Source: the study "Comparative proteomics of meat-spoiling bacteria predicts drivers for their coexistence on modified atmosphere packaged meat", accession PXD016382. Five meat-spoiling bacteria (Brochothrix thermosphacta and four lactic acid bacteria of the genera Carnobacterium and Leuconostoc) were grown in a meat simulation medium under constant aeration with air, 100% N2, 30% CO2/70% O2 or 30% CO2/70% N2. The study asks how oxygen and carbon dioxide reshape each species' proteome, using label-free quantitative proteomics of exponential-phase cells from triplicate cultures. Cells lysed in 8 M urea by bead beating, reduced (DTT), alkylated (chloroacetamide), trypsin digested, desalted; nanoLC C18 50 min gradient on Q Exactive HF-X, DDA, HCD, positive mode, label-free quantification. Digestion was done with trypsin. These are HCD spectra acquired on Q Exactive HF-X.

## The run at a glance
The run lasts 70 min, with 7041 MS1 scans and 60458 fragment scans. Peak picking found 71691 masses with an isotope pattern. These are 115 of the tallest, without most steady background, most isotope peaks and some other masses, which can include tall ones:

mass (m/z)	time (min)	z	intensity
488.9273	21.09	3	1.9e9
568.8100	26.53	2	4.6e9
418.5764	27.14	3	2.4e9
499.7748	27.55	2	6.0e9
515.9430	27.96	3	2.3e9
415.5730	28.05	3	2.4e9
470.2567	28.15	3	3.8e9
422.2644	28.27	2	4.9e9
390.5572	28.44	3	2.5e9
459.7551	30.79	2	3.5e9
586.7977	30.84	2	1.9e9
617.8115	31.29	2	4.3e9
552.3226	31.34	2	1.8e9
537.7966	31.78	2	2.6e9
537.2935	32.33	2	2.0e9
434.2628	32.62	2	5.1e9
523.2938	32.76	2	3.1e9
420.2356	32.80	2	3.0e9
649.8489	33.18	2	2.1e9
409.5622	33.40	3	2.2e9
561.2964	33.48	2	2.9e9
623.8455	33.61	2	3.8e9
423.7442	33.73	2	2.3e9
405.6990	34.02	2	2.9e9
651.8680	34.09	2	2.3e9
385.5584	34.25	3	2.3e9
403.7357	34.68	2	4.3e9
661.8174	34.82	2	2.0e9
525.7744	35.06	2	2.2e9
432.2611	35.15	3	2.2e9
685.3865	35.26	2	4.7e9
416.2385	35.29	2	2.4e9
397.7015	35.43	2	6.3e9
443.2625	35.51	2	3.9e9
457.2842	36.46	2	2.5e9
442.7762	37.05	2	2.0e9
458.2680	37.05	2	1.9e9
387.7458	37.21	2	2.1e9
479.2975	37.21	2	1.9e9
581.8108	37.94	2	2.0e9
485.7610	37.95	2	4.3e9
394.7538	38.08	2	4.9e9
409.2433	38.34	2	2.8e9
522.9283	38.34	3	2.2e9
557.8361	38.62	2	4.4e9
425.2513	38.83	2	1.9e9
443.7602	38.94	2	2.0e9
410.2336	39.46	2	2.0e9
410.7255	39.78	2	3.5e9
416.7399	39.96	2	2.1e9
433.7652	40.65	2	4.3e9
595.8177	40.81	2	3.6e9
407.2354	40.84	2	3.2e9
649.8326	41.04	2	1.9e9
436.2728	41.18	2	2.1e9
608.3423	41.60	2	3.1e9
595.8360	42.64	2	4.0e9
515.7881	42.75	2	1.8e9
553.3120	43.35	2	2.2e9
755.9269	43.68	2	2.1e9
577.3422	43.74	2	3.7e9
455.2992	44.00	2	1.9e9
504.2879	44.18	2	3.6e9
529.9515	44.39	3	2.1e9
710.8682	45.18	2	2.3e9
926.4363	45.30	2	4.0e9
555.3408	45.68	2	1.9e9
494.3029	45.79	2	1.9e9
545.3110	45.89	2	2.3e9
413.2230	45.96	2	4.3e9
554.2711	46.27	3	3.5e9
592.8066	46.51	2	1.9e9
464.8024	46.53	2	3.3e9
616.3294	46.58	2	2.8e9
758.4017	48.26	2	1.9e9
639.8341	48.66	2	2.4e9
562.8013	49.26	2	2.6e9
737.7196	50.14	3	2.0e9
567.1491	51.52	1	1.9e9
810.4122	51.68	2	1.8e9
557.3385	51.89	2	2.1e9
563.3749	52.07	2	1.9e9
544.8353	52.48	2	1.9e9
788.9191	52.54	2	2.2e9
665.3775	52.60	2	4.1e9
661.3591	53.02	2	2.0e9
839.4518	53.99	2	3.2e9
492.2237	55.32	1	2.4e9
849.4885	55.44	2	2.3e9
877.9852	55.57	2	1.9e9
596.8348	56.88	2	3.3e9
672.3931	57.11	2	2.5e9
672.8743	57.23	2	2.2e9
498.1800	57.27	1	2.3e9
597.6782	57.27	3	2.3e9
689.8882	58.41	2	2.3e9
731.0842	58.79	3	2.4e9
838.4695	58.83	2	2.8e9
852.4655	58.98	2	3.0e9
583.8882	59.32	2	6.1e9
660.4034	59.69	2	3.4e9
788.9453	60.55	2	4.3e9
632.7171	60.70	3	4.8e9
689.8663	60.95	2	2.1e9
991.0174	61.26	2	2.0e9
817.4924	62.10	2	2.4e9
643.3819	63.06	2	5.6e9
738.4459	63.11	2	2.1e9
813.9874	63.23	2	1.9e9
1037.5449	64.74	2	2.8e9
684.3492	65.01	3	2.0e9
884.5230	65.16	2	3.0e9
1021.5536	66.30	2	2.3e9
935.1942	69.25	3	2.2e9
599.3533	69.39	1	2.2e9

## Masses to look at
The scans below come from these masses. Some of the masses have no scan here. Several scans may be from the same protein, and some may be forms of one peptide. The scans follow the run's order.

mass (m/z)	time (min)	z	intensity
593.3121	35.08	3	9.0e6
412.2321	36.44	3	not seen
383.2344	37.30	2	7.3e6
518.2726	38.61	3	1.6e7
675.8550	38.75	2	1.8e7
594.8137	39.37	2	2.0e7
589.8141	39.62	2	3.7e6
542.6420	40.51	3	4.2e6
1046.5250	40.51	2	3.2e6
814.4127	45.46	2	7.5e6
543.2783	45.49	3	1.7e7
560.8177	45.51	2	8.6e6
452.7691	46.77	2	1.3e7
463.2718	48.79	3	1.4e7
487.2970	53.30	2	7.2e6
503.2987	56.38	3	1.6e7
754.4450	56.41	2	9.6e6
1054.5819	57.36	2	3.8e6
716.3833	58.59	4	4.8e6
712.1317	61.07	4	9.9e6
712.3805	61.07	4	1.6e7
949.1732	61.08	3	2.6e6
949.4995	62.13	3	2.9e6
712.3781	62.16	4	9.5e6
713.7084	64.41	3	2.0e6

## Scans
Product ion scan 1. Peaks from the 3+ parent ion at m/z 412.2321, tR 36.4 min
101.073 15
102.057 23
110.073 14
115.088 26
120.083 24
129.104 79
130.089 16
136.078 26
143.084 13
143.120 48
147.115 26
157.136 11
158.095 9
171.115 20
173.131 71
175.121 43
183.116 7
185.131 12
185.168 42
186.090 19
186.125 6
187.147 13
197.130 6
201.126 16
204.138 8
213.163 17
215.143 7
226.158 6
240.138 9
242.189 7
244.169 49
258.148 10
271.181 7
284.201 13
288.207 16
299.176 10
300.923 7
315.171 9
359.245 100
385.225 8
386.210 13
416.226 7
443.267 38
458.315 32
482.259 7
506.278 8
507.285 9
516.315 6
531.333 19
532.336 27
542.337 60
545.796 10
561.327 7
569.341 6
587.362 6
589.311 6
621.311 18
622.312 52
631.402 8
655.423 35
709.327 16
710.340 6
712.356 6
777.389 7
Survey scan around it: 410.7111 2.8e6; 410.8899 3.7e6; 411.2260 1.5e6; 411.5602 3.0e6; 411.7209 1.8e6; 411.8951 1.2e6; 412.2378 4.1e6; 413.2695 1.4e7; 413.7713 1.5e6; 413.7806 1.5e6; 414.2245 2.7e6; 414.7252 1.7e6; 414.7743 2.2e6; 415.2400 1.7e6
Sequence: KMTLDELQQK via the M+1 peak
Posterior probability: 40%
Identified fragments: 147.115 (y1 +K); 516.315 (y4 +LQQ); 589.311 (b5); 416.226 (b7++ +EL); 130.089 (y1-NH3); 258.148 (y2-NH3); 386.210 (y3-NH3)

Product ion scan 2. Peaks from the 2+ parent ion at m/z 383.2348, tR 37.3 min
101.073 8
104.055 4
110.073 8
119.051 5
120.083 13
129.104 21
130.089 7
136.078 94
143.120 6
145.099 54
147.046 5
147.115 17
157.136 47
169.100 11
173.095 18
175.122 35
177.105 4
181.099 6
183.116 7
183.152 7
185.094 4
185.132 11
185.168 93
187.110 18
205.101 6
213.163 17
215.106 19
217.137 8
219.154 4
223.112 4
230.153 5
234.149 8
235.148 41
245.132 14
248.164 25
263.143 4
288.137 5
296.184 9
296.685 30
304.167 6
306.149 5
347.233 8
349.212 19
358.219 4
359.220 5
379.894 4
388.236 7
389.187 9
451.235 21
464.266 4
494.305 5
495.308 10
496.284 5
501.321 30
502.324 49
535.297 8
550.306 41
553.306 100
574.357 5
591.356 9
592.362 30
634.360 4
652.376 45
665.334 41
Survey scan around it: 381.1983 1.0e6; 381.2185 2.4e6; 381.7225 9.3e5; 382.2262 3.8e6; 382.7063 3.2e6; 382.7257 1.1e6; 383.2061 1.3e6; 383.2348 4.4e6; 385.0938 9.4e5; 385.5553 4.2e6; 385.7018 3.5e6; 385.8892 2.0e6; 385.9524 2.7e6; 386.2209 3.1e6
Sequence: IVGFTTK
Posterior probability: 99%
Identified fragments: 147.115 (y1 +K); 248.164 (y2 +T); 349.212 (y3 +T); 496.284 (y4 +F); 553.306 (y5 +G); 652.376 (y6 +V); 213.163 (b2 +IV); 129.104 (y1-H2O); 130.089 (y1-NH3); 230.153 (y2-H2O); 535.297 (y5-H2O); 634.360 (y6-H2O); 185.168 (a2); 288.137 (internal-GFT-H2O); 304.167 (internal-VGF); 306.149 (internal-GFT); 120.083 (imm. F)

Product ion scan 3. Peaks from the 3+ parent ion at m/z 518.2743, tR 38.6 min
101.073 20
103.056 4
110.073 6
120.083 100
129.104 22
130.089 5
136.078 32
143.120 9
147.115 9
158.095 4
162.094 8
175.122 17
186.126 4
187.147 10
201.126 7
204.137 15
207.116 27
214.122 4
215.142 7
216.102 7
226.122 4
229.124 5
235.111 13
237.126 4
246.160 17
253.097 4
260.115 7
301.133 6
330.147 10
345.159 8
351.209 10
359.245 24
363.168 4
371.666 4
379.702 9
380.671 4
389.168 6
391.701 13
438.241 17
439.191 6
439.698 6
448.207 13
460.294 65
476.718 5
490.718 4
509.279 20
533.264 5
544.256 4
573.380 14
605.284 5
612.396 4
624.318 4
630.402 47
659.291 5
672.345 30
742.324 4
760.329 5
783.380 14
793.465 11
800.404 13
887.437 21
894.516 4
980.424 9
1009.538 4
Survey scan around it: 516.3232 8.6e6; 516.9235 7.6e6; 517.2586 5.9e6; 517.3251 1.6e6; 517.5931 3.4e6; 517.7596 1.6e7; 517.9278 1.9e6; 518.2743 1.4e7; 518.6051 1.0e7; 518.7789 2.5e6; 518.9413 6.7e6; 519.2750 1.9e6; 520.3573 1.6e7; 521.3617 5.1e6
Sequence: DKYHDTYGLTIAR
Posterior probability: 90%
Identified fragments: 175.122 (y1 +R); 246.160 (y2 +A); 359.245 (y3 +I); 460.294 (y4 +T); 573.380 (y5 +L); 630.402 (y6 +G); 793.465 (y7 +Y); 894.516 (y8 +T); 1009.538 (y9 +D); 544.256 (b4); 659.291 (b5 +D); 330.147 (b5++); 760.329 (b6 +T); 380.671 (b6++); 980.424 (b8 +YG); 490.718 (b8++); 158.095 (y1-NH3); 612.396 (y6-H2O); 226.122 (b2-H2O); 742.324 (b6-H2O); 371.666 (b6-H2O++); 110.073 (imm. H); 136.078 (imm. Y)
Likely co-fragmented peptide: FSQYASFGK (2+, m/z 517.76): 147.115 (y1); 204.137 (y2); 235.111 (b2); 351.209 (y3); 438.241 (y4); 509.279 (y5); 672.345 (y6); 800.404 (y7); 887.437 (y8)

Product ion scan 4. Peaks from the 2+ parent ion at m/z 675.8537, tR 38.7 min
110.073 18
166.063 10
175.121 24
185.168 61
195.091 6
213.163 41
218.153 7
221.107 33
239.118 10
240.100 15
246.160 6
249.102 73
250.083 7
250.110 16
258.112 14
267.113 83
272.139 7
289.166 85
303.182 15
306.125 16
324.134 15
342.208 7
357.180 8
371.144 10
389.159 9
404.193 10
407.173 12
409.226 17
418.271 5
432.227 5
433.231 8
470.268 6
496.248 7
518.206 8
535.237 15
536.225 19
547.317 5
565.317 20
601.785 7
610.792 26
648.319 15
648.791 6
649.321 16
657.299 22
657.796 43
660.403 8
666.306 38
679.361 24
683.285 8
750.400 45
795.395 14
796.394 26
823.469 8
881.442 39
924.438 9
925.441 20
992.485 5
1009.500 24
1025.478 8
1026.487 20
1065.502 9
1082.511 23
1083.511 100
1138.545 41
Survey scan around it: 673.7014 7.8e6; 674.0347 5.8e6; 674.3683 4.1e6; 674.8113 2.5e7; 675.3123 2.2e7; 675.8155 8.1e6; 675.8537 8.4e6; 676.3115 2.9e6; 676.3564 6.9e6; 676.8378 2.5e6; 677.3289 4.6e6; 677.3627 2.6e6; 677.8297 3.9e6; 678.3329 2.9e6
Sequence: IVEQMANGVYAR
Posterior probability: 99%
Identified fragments: 175.121 (y1 +R); 246.160 (y2 +A); 409.226 (y3 +Y); 565.317 (y5 +GV); 679.361 (y6 +N); 750.400 (y7 +A); 881.442 (y8 +M); 1009.500 (y9 +Q); 1138.545 (y10 +E); 213.163 (b2 +IV); 342.208 (b3 +E); 470.268 (b4 +Q); 185.168 (a2); 357.180 (internal-VEQ)
Likely co-fragmented peptide: EHGTEFLMDNR (2+, m/z 674.81): 267.113 (b2); 289.166 (y2); 324.134 (b3); 404.193 (y3); 535.237 (y4); 648.319 (y5); 795.395 (y6); 924.438 (y7); 1082.511 (y9)

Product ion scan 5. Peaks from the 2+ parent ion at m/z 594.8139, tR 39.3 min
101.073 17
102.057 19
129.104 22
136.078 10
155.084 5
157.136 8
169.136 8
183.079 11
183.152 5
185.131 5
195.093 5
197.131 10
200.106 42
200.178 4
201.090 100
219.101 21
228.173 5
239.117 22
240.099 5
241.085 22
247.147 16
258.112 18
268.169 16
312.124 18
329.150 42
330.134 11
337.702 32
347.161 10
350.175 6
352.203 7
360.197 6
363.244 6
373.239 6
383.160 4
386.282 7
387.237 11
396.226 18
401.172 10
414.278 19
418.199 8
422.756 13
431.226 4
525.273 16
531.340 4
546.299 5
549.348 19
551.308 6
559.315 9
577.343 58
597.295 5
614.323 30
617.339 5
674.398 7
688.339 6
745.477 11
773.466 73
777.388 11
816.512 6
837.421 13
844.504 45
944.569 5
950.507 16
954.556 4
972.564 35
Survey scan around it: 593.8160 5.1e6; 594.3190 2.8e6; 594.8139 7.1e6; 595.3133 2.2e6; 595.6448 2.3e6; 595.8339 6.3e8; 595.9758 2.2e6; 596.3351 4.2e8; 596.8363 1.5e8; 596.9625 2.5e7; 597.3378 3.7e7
Sequence: THLSFEVAER
Posterior probability: 60%
Identified fragments: 837.421 (y7); 950.507 (y8 +L); 239.117 (b2 +TH); 352.203 (b3 +L)

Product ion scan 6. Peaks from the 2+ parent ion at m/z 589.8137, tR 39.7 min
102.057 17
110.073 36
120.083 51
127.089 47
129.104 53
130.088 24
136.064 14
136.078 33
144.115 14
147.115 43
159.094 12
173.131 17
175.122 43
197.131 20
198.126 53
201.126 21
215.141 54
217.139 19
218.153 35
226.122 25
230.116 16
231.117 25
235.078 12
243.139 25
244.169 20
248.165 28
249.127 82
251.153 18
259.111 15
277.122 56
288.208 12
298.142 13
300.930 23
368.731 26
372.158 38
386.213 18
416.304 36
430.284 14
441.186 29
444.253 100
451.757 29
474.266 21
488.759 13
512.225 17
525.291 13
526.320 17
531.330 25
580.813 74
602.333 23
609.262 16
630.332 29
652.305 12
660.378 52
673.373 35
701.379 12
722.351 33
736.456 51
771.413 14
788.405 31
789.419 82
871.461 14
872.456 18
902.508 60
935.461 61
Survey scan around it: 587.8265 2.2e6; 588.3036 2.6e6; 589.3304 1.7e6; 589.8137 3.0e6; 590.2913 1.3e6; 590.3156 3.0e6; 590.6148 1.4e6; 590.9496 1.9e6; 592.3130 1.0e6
Sequence: EFLEEDLRK
Posterior probability: 99%
Identified fragments: 147.115 (y1 +K); 416.304 (y3 +LR); 531.330 (y4 +D); 660.378 (y5 +E); 789.419 (y6 +E); 902.508 (y7 +L); 451.757 (y7++); 525.291 (y8++ +F); 277.122 (b2 +EF); 129.104 (y1-H2O); 130.088 (y1-NH3); 771.413 (y6-H2O); 386.213 (y6-H2O++); 259.111 (b2-H2O); 102.057 (a1); 249.127 (a2); 580.813 (prec-H2O++); 120.083 (imm. F)

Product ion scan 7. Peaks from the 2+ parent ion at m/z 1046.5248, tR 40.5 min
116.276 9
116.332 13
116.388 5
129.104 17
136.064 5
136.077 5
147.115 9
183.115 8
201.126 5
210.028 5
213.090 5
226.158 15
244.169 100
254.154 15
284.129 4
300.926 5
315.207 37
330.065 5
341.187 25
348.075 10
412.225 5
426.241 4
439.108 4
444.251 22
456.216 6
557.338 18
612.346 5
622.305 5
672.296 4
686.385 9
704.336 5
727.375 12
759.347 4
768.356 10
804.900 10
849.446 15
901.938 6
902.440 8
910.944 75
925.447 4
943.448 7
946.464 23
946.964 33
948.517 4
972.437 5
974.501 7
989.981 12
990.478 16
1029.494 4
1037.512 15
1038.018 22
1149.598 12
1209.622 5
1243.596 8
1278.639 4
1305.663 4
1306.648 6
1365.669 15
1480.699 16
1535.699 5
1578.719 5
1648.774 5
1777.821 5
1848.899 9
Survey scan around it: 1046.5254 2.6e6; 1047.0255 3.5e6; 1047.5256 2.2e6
Sequence: ISAPDKDSESNVYEIEAPK
Posterior probability: 99%
Identified fragments: 147.115 (y1 +K); 244.169 (y2 +P); 315.207 (y3 +A); 444.251 (y4 +E); 557.338 (y5 +I); 686.385 (y6 +E); 849.446 (y7 +Y); 948.517 (y8 +V); 1149.598 (y10 +SN); 1278.639 (y11 +E); 1365.669 (y12 +S); 1480.699 (y13 +D); 804.900 (y14++ +K); 910.944 (y16++ +PD); 946.464 (y17++ +A); 989.981 (y18++ +S); 201.126 (b2 +IS); 612.346 (b6); 727.375 (b7 +D); 943.448 (b9 +SE); 1243.596 (b12 +SNV); 622.305 (b12++); 1535.699 (b14 +YE); 768.356 (b14++); 1648.774 (b15 +I); 1777.821 (b16 +E); 1848.899 (b17 +A); 129.104 (y1-H2O); 226.158 (y2-H2O); 426.241 (y4-H2O); 901.938 (y16-H2O++); 902.440 (y16-NH3++); 183.115 (b2-H2O); 254.154 (b3-H2O); 925.447 (b9-H2O); 759.347 (b14-H2O++); 1037.512 (prec-H2O++); 1038.018 (prec-NH3++); 213.090 (internal-PD); 284.129 (internal-APD); 341.187 (internal-PDK); 412.225 (internal-APDK); 456.216 (internal-PDKD); 672.296 (internal-PDKDSE); 136.077 (imm. Y); 946.964 (y17++ isotope); 990.478 (y18++ isotope)

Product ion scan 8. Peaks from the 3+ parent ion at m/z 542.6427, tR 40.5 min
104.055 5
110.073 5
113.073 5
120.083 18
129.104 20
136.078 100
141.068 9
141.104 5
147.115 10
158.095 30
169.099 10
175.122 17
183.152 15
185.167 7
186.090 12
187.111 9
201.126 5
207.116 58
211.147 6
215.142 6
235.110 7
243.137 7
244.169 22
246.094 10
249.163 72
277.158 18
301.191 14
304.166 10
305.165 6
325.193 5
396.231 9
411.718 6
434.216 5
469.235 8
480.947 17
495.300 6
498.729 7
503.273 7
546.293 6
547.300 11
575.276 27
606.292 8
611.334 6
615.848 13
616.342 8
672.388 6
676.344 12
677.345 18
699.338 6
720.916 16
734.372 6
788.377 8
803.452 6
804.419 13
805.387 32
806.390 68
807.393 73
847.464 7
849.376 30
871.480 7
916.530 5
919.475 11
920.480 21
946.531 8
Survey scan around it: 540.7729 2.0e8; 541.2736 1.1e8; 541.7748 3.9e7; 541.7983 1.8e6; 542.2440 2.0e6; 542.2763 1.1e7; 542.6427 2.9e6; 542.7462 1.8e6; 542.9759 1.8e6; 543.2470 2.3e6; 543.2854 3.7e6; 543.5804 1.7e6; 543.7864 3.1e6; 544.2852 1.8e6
Sequence: NAPINAVVLKGEDASK
Posterior probability: 90%
Identified fragments: 147.115 (y1 +K); 734.372 (y7); 847.464 (y8 +L); 946.531 (y9 +V); 615.848 (y12++ +NAV); 672.388 (y13++ +I); 720.916 (y14++ +P); 480.947 (y14+++); 186.090 (b2 +NA); 396.231 (b4 +PI); 129.104 (y1-H2O); 158.095 (a2)

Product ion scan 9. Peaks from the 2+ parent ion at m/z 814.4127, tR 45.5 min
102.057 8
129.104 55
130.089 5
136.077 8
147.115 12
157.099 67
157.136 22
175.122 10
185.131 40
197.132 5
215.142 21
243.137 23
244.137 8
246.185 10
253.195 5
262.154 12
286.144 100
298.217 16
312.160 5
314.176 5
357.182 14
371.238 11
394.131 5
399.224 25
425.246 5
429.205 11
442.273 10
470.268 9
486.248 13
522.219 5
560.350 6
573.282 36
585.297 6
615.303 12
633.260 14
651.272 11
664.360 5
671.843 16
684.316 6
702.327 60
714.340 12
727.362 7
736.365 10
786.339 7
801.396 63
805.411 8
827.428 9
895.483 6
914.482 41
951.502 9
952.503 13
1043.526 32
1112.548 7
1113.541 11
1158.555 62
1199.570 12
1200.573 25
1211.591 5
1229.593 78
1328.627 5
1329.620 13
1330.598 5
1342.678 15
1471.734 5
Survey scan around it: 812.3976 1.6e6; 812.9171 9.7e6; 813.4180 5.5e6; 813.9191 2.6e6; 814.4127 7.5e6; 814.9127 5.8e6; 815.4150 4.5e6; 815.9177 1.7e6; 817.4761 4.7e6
Sequence: GVEIADELVESSHSR
Posterior probability: 99%
Identified fragments: 175.122 (y1 +R); 262.154 (y2 +S); 486.248 (y4 +SH); 573.282 (y5 +S); 702.327 (y6 +E); 801.396 (y7 +V); 914.482 (y8 +L); 1043.526 (y9 +E); 1158.555 (y10 +D); 615.303 (y11++ +A); 1342.678 (y12 +I); 671.843 (y12++); 1471.734 (y13 +E); 736.365 (y13++); 157.099 (b2 +GV); 286.144 (b3 +E); 470.268 (b5 +IA); 585.297 (b6 +D); 714.340 (b7 +E); 827.428 (b8 +L); 684.316 (y6-H2O); 727.362 (y13-H2O++); 1211.591 (b12-H2O); 129.104 (a2); 442.273 (a5); 805.411 (prec-H2O++); 157.136 (internal-IA-CO); 185.131 (internal-IA); 215.142 (internal-EI-CO); 243.137 (internal-EI); 314.176 (internal-EIA); 429.205 (internal-EIAD); 102.057 (imm. E)

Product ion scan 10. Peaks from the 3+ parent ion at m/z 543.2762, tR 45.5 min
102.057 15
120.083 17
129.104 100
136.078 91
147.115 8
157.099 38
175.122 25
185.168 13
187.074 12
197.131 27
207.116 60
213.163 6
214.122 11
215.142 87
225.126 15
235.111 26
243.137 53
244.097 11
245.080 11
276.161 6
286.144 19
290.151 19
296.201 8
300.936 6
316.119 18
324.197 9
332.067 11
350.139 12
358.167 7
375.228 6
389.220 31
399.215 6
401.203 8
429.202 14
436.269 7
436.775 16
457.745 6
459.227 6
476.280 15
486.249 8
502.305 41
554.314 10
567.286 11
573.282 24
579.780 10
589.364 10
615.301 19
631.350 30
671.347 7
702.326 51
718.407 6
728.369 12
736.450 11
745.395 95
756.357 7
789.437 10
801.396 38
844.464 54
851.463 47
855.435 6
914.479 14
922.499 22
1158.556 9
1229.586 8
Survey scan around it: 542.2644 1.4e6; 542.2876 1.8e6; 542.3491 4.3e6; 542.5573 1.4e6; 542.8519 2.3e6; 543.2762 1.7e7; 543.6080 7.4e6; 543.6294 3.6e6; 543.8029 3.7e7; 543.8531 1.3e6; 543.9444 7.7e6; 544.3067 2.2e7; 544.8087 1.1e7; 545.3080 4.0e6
Same neutral mass as scan 9, in a different charge state and at about the same time. Recurring here: scan 9's y1, y4, y5, y6, y7, y8, y10 and y11++.
Sequence: GVEIADELVESSHSR
Posterior probability: 99%
Identified fragments: 175.122 (y1 +R); 399.215 (y3 +HS); 486.249 (y4 +S); 573.282 (y5 +S); 702.326 (y6 +E); 801.396 (y7 +V); 401.203 (y7++); 914.479 (y8 +L); 457.745 (y8++); 1158.556 (y10 +DE); 579.780 (y10++); 615.301 (y11++ +A); 157.099 (b2 +GV); 286.144 (b3 +E); 235.111 (y4-NH3++); 567.286 (b6-H2O); 129.104 (a2); 316.119 (internal-ADE); 358.167 (internal-DEL); 429.202 (internal-EIAD); 102.057 (imm. E)
Likely co-fragmented peptide: ELVNELVDR (2+, m/z 543.80): 243.137 (b2); 290.151 (y2); 389.220 (y3); 502.305 (y4); 631.350 (y5); 745.395 (y6); 844.464 (y7)

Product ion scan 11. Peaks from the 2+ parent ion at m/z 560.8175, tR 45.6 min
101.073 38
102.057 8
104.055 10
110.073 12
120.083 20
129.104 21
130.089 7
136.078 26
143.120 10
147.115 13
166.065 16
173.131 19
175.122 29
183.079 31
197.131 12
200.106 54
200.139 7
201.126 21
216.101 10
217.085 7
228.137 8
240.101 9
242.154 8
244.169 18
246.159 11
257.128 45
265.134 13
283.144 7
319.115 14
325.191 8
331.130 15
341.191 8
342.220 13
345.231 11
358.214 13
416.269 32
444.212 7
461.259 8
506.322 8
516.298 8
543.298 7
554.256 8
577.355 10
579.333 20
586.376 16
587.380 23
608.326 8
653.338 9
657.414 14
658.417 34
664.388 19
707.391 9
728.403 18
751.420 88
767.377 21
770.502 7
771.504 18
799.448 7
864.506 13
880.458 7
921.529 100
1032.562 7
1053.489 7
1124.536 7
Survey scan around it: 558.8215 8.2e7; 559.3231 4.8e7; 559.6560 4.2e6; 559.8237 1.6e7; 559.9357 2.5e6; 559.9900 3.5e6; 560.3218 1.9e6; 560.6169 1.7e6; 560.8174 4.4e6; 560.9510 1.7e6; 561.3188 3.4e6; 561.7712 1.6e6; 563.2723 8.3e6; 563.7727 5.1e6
Sequence: AQGISSAFLAR
Posterior probability: 99%
Identified fragments: 175.122 (y1 +R); 246.159 (y2 +A); 577.355 (y5 +AFL); 664.388 (y6 +S); 751.420 (y7 +S); 864.506 (y8 +I); 921.529 (y9 +G); 200.106 (b2 +AQ); 257.128 (b3 +G); 342.220 (y3-NH3); 1032.562 (y10-NH3); 516.298 (y10-H2O++); 183.079 (b2-NH3); 240.101 (b3-NH3); 173.131 (internal-IS-CO); 201.126 (internal-IS); 101.073 (imm. Q); 120.083 (imm. F)
Likely co-fragmented peptide: STDHLVNLAEQINPK (3+, m/z 560.30): 147.115 (y1); 244.169 (y2); 358.214 (y3); 653.338 (b6); 728.403 (y6); 767.377 (b7); 799.448 (y7)

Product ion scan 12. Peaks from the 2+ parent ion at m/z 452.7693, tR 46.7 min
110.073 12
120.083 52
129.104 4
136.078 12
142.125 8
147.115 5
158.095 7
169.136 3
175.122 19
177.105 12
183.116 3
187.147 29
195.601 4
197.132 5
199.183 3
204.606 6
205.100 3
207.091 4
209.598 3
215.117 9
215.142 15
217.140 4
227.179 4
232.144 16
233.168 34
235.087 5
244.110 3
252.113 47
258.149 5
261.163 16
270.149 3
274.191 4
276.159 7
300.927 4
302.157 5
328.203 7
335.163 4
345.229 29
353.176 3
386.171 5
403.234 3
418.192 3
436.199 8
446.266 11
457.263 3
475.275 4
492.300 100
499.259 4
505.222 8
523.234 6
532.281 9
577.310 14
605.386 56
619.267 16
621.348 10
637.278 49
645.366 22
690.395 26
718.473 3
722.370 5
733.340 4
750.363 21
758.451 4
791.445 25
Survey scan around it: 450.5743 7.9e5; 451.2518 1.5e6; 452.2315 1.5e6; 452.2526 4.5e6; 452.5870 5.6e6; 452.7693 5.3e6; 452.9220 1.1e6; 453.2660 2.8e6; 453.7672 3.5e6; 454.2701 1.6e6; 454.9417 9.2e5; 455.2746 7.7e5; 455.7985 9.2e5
Sequence: ITLMGIEK
Posterior probability: 99%
Identified fragments: 147.115 (y1 +K); 276.159 (y2 +E); 446.266 (y4 +GI); 577.310 (y5 +M); 690.395 (y6 +L); 791.445 (y7 +T); 215.142 (b2 +IT); 129.104 (y1-H2O); 258.149 (y2-H2O); 197.132 (b2-H2O); 187.147 (a2)

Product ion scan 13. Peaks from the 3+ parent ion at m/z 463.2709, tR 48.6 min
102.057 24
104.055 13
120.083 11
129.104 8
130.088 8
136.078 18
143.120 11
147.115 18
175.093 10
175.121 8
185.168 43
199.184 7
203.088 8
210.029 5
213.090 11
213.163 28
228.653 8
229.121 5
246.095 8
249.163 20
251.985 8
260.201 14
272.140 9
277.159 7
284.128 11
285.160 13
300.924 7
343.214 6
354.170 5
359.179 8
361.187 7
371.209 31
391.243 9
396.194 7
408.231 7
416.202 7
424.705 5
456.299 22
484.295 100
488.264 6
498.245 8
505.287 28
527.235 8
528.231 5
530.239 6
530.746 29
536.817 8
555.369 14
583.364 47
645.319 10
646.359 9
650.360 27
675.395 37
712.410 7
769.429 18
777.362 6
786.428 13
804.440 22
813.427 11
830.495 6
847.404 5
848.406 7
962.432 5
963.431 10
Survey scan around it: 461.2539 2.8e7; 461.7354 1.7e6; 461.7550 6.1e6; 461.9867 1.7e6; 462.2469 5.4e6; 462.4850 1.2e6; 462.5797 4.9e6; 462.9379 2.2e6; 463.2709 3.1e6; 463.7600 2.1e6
Sequence: DRVIVEGINMIK via the M+1 peak
Posterior probability: 90%
Identified fragments: 147.115 (y1 +K); 260.201 (y2 +I); 391.243 (y3 +M); 505.287 (y4 +N); 675.395 (y6 +GI); 804.440 (y7 +E); 272.140 (b2 +DR); 371.209 (b3 +V); 484.295 (b4 +I); 583.364 (b5 +V); 712.410 (b6 +E); 769.429 (b7 +G); 129.104 (y1-H2O); 130.088 (y1-NH3); 488.264 (y4-NH3); 786.428 (y7-H2O); 343.214 (a3); 456.299 (a4); 555.369 (a5); 185.168 (internal-VI-CO); 213.163 (internal-VI); 229.121 (internal-VE); 246.095 (internal-NM); 285.160 (internal-GIN); 359.179 (internal-INM); 416.202 (internal-GINM); 102.057 (imm. E); 104.055 (imm. M)

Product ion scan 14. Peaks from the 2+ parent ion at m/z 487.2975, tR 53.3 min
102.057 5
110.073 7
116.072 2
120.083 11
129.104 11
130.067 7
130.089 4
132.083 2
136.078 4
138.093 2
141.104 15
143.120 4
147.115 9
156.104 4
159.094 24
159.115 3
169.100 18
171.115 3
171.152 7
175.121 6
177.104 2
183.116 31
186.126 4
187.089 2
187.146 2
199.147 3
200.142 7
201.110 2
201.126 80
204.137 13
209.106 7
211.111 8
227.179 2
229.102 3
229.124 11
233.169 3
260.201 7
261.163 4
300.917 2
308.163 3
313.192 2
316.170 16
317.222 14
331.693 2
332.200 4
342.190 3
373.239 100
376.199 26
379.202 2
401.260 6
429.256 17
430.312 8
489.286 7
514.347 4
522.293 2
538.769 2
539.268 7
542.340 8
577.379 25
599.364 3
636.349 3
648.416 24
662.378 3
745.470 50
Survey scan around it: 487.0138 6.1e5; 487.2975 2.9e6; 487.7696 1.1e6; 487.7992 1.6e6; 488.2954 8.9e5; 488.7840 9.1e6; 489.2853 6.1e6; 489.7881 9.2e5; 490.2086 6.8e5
Sequence: EVPAFLLGK
Posterior probability: 98%
Identified fragments: 147.115 (y1 +K); 204.137 (y2 +G); 317.222 (y3 +L); 430.312 (y4 +L); 577.379 (y5 +F); 648.416 (y6 +A); 745.470 (y7 +P); 373.239 (y7++); 229.124 (b2 +EV); 129.104 (y1-H2O); 130.089 (y1-NH3); 186.126 (y2-H2O); 211.111 (b2-H2O); 308.163 (b3-H2O); 379.202 (b4-H2O); 102.057 (a1); 201.126 (a2); 141.104 (internal-PA-CO); 143.120 (internal-LG-CO); 169.100 (internal-PA); 171.115 (internal-LG); 227.179 (internal-LL); 233.169 (internal-FL-CO); 261.163 (internal-FL); 316.170 (internal-PAF); 332.200 (internal-AFL); 429.256 (internal-PAFL); 542.340 (internal-PAFLL); 599.364 (internal-PAFLLG); 120.083 (imm. F)

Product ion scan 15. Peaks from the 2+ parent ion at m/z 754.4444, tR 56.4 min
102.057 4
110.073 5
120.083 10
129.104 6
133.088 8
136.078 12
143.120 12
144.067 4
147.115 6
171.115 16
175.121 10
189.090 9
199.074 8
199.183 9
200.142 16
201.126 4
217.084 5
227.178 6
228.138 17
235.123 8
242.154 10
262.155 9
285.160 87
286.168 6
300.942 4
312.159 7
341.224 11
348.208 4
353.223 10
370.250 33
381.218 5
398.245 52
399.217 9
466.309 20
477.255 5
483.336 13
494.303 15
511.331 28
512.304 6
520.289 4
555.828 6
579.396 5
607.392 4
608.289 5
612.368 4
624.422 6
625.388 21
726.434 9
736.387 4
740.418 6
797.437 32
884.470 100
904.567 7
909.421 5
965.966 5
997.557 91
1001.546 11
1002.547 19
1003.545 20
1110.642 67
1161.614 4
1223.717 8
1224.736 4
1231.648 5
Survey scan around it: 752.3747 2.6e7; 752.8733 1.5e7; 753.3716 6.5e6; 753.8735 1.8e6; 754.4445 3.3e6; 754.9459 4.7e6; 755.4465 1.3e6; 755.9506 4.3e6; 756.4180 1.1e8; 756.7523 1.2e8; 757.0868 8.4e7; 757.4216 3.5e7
Sequence: GLNILISGDLLHSR
Posterior probability: 99%
Identified fragments: 175.121 (y1 +R); 262.155 (y2 +S); 399.217 (y3 +H); 512.304 (y4 +L); 625.388 (y5 +L); 740.418 (y6 +D); 797.437 (y7 +G); 884.470 (y8 +S); 997.557 (y9 +I); 1110.642 (y10 +L); 555.828 (y10++); 1223.717 (y11 +I); 612.368 (y11++); 171.115 (b2 +GL); 285.160 (b3 +N); 398.245 (b4 +I); 511.331 (b5 +L); 624.422 (b6 +I); 381.218 (b4-NH3); 494.303 (b5-NH3); 607.392 (b6-NH3); 143.120 (a2); 370.250 (a4); 483.336 (a5); 199.183 (internal-IL-CO); 200.142 (internal-LN-CO); 201.126 (internal-IS); 227.178 (internal-IL); 228.138 (internal-LN); 341.224 (internal-LNI); 110.073 (imm. H)

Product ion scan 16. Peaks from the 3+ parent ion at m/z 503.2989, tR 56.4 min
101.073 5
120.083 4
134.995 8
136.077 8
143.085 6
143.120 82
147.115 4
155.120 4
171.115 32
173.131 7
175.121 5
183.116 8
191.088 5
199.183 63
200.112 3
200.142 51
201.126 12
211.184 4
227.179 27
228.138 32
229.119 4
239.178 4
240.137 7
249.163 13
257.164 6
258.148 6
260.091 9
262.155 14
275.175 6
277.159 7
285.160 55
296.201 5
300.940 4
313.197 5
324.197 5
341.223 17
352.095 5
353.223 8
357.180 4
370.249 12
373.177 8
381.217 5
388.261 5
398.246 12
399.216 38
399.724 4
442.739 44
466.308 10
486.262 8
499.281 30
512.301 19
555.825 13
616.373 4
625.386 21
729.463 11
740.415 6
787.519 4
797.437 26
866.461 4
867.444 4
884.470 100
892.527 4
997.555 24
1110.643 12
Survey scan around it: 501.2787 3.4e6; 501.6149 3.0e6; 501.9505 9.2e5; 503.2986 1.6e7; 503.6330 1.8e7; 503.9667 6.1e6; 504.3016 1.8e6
The same neutral mass as scan 15, at another charge and at about the same time. The peaks in common include scan 15's y4, y5, y6, y7, y8, y9, y10 and y10++.
Sequence: GLNILISGDLLHSR
Posterior probability: 99%
Identified fragments: 175.121 (y1 +R); 262.155 (y2 +S); 399.216 (y3 +H); 200.112 (y3++); 512.301 (y4 +L); 625.386 (y5 +L); 313.197 (y5++); 740.415 (y6 +D); 797.437 (y7 +G); 884.470 (y8 +S); 442.739 (y8++); 997.555 (y9 +I); 499.281 (y9++); 1110.643 (y10 +L); 555.825 (y10++); 171.115 (b2 +GL); 285.160 (b3 +N); 398.246 (b4 +I); 867.444 (y8-NH3); 381.217 (b4-NH3); 143.120 (a2); 257.164 (a3); 370.249 (a4); 173.131 (internal-IS-CO); 183.116 (internal-IS-H2O); 199.183 (internal-IL-CO); 200.142 (internal-LN-CO); 201.126 (internal-IS); 227.179 (internal-IL); 228.138 (internal-LN); 229.119 (internal-DL); 240.137 (internal-ISG-H2O); 258.148 (internal-ISG); 260.091 (internal-SGD); 341.223 (internal-LNI); 373.177 (internal-ISGD)

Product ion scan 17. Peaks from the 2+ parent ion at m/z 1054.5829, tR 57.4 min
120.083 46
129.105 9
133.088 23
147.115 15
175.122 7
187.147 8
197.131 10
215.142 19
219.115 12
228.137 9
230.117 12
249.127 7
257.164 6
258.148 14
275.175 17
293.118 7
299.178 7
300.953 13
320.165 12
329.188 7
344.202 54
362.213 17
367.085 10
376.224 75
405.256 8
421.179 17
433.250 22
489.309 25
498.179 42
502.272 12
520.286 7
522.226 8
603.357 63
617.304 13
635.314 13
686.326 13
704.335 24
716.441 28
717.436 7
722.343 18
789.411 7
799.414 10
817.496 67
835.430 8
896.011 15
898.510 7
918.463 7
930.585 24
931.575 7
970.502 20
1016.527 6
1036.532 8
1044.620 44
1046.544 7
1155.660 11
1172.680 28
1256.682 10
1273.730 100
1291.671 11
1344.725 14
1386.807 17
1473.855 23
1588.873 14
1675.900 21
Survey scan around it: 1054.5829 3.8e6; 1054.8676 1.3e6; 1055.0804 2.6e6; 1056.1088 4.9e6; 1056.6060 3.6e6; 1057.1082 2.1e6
Sequence: LTFASDSITQNITLNITQK
Posterior probability: 99%
Identified fragments: 147.115 (y1 +K); 275.175 (y2 +Q); 376.224 (y3 +T); 489.309 (y4 +I); 603.357 (y5 +N); 716.441 (y6 +L); 817.496 (y7 +T); 930.585 (y8 +I); 1044.620 (y9 +N); 1172.680 (y10 +Q); 1273.730 (y11 +T); 1386.807 (y12 +I); 1473.855 (y13 +S); 1588.873 (y14 +D); 1675.900 (y15 +S); 215.142 (b2 +LT); 362.213 (b3 +F); 433.250 (b4 +A); 520.286 (b5 +S); 635.314 (b6 +D); 722.343 (b7 +S); 835.430 (b8 +I); 1291.671 (b12); 129.105 (y1-H2O); 257.164 (y2-H2O); 258.148 (y2-NH3); 1155.660 (y10-NH3); 197.131 (b2-H2O); 344.202 (b3-H2O); 502.272 (b5-H2O); 617.304 (b6-H2O); 704.335 (b7-H2O); 918.463 (b9-H2O); 187.147 (a2); 405.256 (a4); 219.115 (internal-FA); 228.137 (internal-NI); 230.117 (internal-TQ); 249.127 (internal-TF); 320.165 (internal-TFA); 329.188 (internal-NIT); 421.179 (internal-FASD); 120.083 (imm. F)

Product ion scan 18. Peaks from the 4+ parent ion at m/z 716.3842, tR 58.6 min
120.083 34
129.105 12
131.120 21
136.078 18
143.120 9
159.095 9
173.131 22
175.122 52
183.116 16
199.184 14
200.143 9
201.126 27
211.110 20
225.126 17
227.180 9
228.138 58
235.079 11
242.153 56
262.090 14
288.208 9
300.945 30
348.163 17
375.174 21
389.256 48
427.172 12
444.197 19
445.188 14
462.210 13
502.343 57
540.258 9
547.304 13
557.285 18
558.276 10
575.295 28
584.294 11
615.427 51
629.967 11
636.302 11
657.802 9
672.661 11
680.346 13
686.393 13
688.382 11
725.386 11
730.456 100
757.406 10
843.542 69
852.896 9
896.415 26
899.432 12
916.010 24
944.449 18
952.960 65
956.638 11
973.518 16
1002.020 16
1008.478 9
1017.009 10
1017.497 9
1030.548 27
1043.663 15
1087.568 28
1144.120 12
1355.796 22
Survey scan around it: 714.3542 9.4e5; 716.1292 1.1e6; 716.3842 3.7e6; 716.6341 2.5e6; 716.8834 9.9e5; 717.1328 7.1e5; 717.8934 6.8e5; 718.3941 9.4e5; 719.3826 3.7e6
Sequence: LNM[Oxidation]SIINGGDGSGHHPSQSLLDLLTIR via the M+1 peak
Posterior probability: 99%
Identified fragments: 175.122 (y1 +R); 288.208 (y2 +I); 389.256 (y3 +T); 502.343 (y4 +L); 615.427 (y5 +L); 730.456 (y6 +D); 843.542 (y7 +L); 956.638 (y8 +L); 1043.663 (y9 +S); 1355.796 (y12 +PSQ); 916.010 (y17++); 973.518 (y18++ +D); 1030.548 (y20++ +GG); 1087.568 (y21++ +N); 725.386 (y21+++); 1144.120 (y22++ +I); 228.138 (b2 +LN); 375.174 (b3 +M[Oxidation]); 462.210 (b4 +S); 575.295 (b5 +I); 688.382 (b6 +I); 211.110 (b2-NH3); 444.197 (b4-H2O); 445.188 (b4-NH3); 557.285 (b5-H2O); 899.432 (b9-NH3); 944.449 (b19-H2O++); 200.143 (a2); 173.131 (internal-SI-CO); 183.116 (internal-SI-H2O); 199.184 (internal-II-CO); 201.126 (internal-SI); 227.180 (internal-II); 235.079 (internal-M[Oxidation]S); 262.090 (internal-NM[Oxidation]); 348.163 (internal-M[Oxidation]SI)

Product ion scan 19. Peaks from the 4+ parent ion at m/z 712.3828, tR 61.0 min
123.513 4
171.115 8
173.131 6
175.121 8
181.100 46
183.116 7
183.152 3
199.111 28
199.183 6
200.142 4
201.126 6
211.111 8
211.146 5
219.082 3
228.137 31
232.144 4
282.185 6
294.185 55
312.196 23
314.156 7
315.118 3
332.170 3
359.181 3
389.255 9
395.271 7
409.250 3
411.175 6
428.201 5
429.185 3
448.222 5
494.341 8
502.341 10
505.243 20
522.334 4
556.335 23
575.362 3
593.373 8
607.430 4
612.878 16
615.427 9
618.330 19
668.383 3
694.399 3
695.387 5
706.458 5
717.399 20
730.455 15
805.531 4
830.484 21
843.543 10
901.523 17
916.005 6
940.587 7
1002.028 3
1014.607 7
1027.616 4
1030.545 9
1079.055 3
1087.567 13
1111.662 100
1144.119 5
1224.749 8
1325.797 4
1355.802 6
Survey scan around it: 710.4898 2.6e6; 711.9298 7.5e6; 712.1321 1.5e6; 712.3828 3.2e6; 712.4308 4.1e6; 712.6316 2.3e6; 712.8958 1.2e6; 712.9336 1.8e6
Sequence: LNMSIINGGDGSGHHPSQSLLDLLTIR via the M+1 peak
Posterior probability: 99%
Identified fragments: 175.121 (y1 +R); 389.255 (y3 +TI); 502.341 (y4 +L); 615.427 (y5 +L); 730.455 (y6 +D); 843.543 (y7 +L); 522.334 (y9++ +SL); 1355.802 (y12 +PSQ); 916.005 (y17++); 1002.028 (y19++ +GD); 1030.545 (y20++ +G); 1087.567 (y21++ +N); 1144.119 (y22++ +I); 228.137 (b2 +LN); 359.181 (b3 +M); 1079.055 (y21-NH3++); 211.111 (b2-NH3); 428.201 (b4-H2O); 429.185 (b4-NH3); 200.142 (a2); 314.156 (internal-MSI-H2O); 332.170 (internal-MSI)

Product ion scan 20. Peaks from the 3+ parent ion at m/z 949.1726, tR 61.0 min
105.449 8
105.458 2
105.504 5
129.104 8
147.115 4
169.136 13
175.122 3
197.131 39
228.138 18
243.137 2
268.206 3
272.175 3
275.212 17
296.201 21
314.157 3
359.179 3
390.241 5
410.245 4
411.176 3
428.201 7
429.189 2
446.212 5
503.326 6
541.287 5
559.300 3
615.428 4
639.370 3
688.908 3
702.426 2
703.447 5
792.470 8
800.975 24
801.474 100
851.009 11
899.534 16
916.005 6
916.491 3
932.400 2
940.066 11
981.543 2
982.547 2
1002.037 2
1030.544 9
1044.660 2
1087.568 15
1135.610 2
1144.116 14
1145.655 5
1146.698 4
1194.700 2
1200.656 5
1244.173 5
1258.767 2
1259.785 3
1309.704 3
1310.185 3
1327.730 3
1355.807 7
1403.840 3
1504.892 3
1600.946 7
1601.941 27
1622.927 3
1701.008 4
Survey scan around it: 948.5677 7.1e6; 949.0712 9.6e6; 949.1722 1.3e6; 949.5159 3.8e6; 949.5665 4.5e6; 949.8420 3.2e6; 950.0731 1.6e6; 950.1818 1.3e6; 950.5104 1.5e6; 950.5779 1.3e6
Sequence: LNMSIINGGDGSGHHPSQSLLDLLTIR
Posterior probability: 90%
Identified fragments: 175.122 (y1 +R); 615.428 (y5); 1258.767 (y11); 1355.807 (y12 +P); 916.005 (y17++); 1002.037 (y19++ +GD); 1030.544 (y20++ +G); 1087.568 (y21++ +N); 1144.116 (y22++ +I); 1200.656 (y23++ +I); 1244.173 (y24++ +S); 228.138 (b2 +LN); 359.179 (b3 +M); 446.212 (b4 +S); 559.300 (b5 +I); 428.201 (b4-H2O); 429.189 (b4-NH3); 541.287 (b5-H2O)
Likely co-fragmented peptide: VPVPTGSLTELVTVLDKK (2+, m/z 948.57): 147.115 (y1); 197.131 (b2); 275.212 (y2); 296.201 (b3); 390.241 (y3); 503.326 (y4); 703.447 (y6); 981.543 (b10); 1600.946 (y15)

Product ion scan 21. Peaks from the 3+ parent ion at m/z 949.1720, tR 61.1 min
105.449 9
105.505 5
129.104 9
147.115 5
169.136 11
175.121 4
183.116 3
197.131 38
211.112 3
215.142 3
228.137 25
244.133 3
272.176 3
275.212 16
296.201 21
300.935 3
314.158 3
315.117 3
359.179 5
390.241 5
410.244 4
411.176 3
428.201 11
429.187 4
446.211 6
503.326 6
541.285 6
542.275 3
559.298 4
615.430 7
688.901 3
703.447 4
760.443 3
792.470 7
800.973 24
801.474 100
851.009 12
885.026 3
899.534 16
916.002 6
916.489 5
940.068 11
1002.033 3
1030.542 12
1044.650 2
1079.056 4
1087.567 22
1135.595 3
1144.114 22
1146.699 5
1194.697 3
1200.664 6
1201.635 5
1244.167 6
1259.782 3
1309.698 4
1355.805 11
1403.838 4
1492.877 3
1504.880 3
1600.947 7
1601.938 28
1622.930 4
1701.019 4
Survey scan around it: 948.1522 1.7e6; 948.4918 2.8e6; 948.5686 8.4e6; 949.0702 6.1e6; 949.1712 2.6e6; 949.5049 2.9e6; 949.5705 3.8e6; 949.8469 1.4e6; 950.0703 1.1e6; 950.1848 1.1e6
The same precursor as scan 20 and at about the same time. Shared peaks include that scan's y12, y17++, y19++, y20++, y21++, y22++, y23++ and y24++.
Sequence: LNMSIINGGDGSGHHPSQSLLDLLTIR
Posterior probability: 90%
Identified fragments: 175.121 (y1 +R); 615.430 (y5); 1355.805 (y12); 1492.877 (y13 +H); 916.002 (y17++); 1002.033 (y19++ +GD); 1030.542 (y20++ +G); 1087.567 (y21++ +N); 1144.114 (y22++ +I); 1200.664 (y23++ +I); 1244.167 (y24++ +S); 1309.698 (y25++ +M); 228.137 (b2 +LN); 359.179 (b3 +M); 446.211 (b4 +S); 559.298 (b5 +I); 1079.056 (y21-NH3++); 1135.595 (y22-NH3++); 211.112 (b2-NH3); 428.201 (b4-H2O); 429.187 (b4-NH3); 541.285 (b5-H2O); 542.275 (b5-NH3)
Likely co-fragmented peptide: VPVPTGSLTELVTVLDKK (2+, m/z 948.57): 147.115 (y1); 197.131 (b2); 275.212 (y2); 296.201 (b3); 390.241 (y3); 503.326 (y4); 703.447 (y6); 1044.650 (y9); 1600.947 (y15)

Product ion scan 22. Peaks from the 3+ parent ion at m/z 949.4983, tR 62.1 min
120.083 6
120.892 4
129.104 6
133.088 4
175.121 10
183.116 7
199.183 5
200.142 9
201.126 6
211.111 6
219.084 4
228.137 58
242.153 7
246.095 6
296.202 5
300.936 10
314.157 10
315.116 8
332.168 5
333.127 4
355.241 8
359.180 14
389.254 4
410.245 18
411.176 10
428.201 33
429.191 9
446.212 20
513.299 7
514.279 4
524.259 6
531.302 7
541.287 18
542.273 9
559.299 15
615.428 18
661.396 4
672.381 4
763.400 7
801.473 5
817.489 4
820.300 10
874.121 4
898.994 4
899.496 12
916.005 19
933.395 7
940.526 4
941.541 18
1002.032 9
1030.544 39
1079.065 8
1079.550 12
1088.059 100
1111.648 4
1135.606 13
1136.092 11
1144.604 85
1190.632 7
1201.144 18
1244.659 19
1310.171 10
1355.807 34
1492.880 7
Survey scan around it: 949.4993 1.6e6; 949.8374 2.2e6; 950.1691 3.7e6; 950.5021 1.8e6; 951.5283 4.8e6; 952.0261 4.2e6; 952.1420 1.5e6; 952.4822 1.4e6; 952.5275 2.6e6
Against scan 20, this peptide measures about 0.98 Da heavier. Shared peaks include that scan's b4, b5, y1, y5, y12, y17++, y19++ and y20++. Shifted by that mass, divided by the ion's charge: that scan's y21++ to 1088.059, y22++ to 1144.604, y23++ to 1201.144, y24++ to 1244.659.
Sequence: LNMSIIN[Deamidated]GGDGSGHHPSQSLLDLLTIR
Posterior probability: 90%
Identified fragments: 175.121 (y1 +R); 389.254 (y3 +TI); 615.428 (y5 +LL); 1355.807 (y12); 1492.880 (y13 +H); 916.005 (y17++); 1002.032 (y19++ +GD); 1030.544 (y20++ +G); 1088.059 (y21++ +N[Deamidated]); 1144.604 (y22++ +I); 1201.144 (y23++ +I); 1244.659 (y24++ +S); 1310.171 (y25++ +M); 228.137 (b2 +LN); 359.180 (b3 +M); 446.212 (b4 +S); 559.299 (b5 +I); 672.381 (b6 +I); 1079.550 (y21-NH3++); 1135.606 (y22-H2O++); 1136.092 (y22-NH3++); 211.111 (b2-NH3); 428.201 (b4-H2O); 429.191 (b4-NH3); 541.287 (b5-H2O); 542.273 (b5-NH3); 200.142 (a2); 531.302 (a5); 183.116 (internal-SI-H2O); 201.126 (internal-SI); 219.084 (internal-MS); 246.095 (internal-NM); 314.157 (internal-MSI-H2O); 315.116 (internal-NMS-H2O); 332.168 (internal-MSI); 333.127 (internal-NMS)

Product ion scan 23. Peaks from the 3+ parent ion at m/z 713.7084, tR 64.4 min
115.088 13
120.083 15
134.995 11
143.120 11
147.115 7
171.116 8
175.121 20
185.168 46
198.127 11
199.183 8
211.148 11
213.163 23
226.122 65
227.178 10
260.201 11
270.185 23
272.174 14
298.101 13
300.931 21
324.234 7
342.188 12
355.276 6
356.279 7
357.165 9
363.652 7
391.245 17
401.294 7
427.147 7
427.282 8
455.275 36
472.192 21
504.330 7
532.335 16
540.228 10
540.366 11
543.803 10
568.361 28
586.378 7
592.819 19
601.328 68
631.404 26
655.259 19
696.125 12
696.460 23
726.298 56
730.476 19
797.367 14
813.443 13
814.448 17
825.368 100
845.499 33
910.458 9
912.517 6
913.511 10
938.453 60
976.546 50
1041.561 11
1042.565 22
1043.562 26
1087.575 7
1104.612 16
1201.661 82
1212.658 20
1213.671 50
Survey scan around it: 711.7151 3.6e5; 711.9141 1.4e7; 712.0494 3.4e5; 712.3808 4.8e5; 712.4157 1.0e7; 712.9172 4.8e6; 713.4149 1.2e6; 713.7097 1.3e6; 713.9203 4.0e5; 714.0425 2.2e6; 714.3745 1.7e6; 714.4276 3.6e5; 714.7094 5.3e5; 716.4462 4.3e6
Sequence: HC[Carbamidomethyl]EIDAVLPQMDVVMLLR
Posterior probability: 99%
Identified fragments: 175.121 (y1 +R); 401.294 (y3 +LL); 532.335 (y4 +M); 631.404 (y5 +V); 730.476 (y6 +V); 845.499 (y7 +D); 976.546 (y8 +M); 1104.612 (y9 +Q); 1201.661 (y10 +P); 601.328 (y10++); 298.101 (b2 +HC[Carbamidomethyl]); 427.147 (b3 +E); 540.228 (b4 +I); 655.259 (b5 +D); 726.298 (b6 +A); 363.652 (b6++); 825.368 (b7 +V); 938.453 (b8 +L); 1087.575 (y9-NH3); 543.803 (y9-H2O++); 592.819 (y10-NH3++); 797.367 (a7); 910.458 (a8); 143.120 (internal-AV-CO); 171.116 (internal-AV); 185.168 (internal-VL-CO); 198.127 (internal-PQ-CO); 199.183 (internal-LL-CO); 211.148 (internal-LP); 213.163 (internal-VL); 226.122 (internal-PQ); 227.178 (internal-LL); 357.165 (internal-PQM); 472.192 (internal-PQMD)

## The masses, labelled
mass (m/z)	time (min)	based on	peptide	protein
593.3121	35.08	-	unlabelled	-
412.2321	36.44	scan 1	KMTLDELQQK via the M+1 peak (only a guess)	Helix-turn-helix domain-containing protein (A0A1D2L8F1), if the peptide is right
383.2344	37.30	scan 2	IVGFTTK	Putative hemin transport system permease protein HrtB (A0A1D2KDE2)
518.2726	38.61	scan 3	DKYHDTYGLTIAR	pyrB
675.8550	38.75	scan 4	IVEQMANGVYAR	pyrB
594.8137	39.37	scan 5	THLSFEVAER (uncertain)	pyrB, if the peptide is right
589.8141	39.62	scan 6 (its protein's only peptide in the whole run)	EFLEEDLRK	ktrD (rests on one peptide)
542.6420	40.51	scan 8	NAPINAVVLKGEDASK	Putative hemin transport system permease protein HrtB (A0A1D2KDE2)
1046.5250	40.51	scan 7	ISAPDKDSESNVYEIEAPK	Helix-turn-helix domain-containing protein (A0A1D2L8F1)
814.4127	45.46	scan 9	GVEIADELVESSHSR	pyrB
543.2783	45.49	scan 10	GVEIADELVESSHSR	pyrB
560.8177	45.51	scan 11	AQGISSAFLAR	Putative hemin transport system permease protein HrtB (A0A1D2KDE2)
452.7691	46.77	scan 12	ITLMGIEK	Putative hemin transport system permease protein HrtB (A0A1D2KDE2)
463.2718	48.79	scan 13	DRVIVEGINMIK via the M+1 peak	rplX
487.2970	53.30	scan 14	EVPAFLLGK	Helix-turn-helix domain-containing protein (A0A1D2L8F1)
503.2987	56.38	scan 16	GLNILISGDLLHSR	pyrB
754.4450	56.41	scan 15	GLNILISGDLLHSR	pyrB
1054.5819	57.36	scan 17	LTFASDSITQNITLNITQK	Helix-turn-helix domain-containing protein (A0A1D2L8F1)
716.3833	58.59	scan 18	LNM[Oxidation]SIINGGDGSGHHPSQSLLDLLTIR via the M+1 peak	pyrB
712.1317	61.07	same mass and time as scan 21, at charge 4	LNMSIINGGDGSGHHPSQSLLDLLTIR	pyrB
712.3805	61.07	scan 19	LNMSIINGGDGSGHHPSQSLLDLLTIR via the M+1 peak	pyrB
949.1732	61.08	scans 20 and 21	LNMSIINGGDGSGHHPSQSLLDLLTIR	pyrB
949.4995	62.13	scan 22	LNMSIIN[Deamidated]GGDGSGHHPSQSLLDLLTIR	pyrB
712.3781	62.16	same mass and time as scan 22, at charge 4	LNMSIIN[Deamidated]GGDGSGHHPSQSLLDLLTIR	pyrB
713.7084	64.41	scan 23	HC[Carbamidomethyl]EIDAVLPQMDVVMLLR	pyrB

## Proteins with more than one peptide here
- Scans 2, 8, 11 and 12: 4 peptides of Putative hemin transport system permease protein HrtB (BTBSAS_210012, A0A1D2KDE2). These scans cover residues 106-113, 161-167, 195-210 and 274-284 of its 358 residues.
- Scans 3, 4, 9, 10, 15, 16, 18, 19, 20, 21, 22 and 23: 6 peptides of Aspartate carbamoyltransferase (pyrB, A0A1D2LD53). These scans cover residues 112-138, 146-159, 194-211, 226-238 and 257-283 of its 297 residues. Scan 5 may belong here too.
- Scans 7, 14 and 17: 3 peptides of Helix-turn-helix domain-containing protein (CNY62_00025, A0A1D2L8F1). These scans cover residues 101-109, 187-205 and 272-290 of its 290 residues. Scan 1 may belong here too.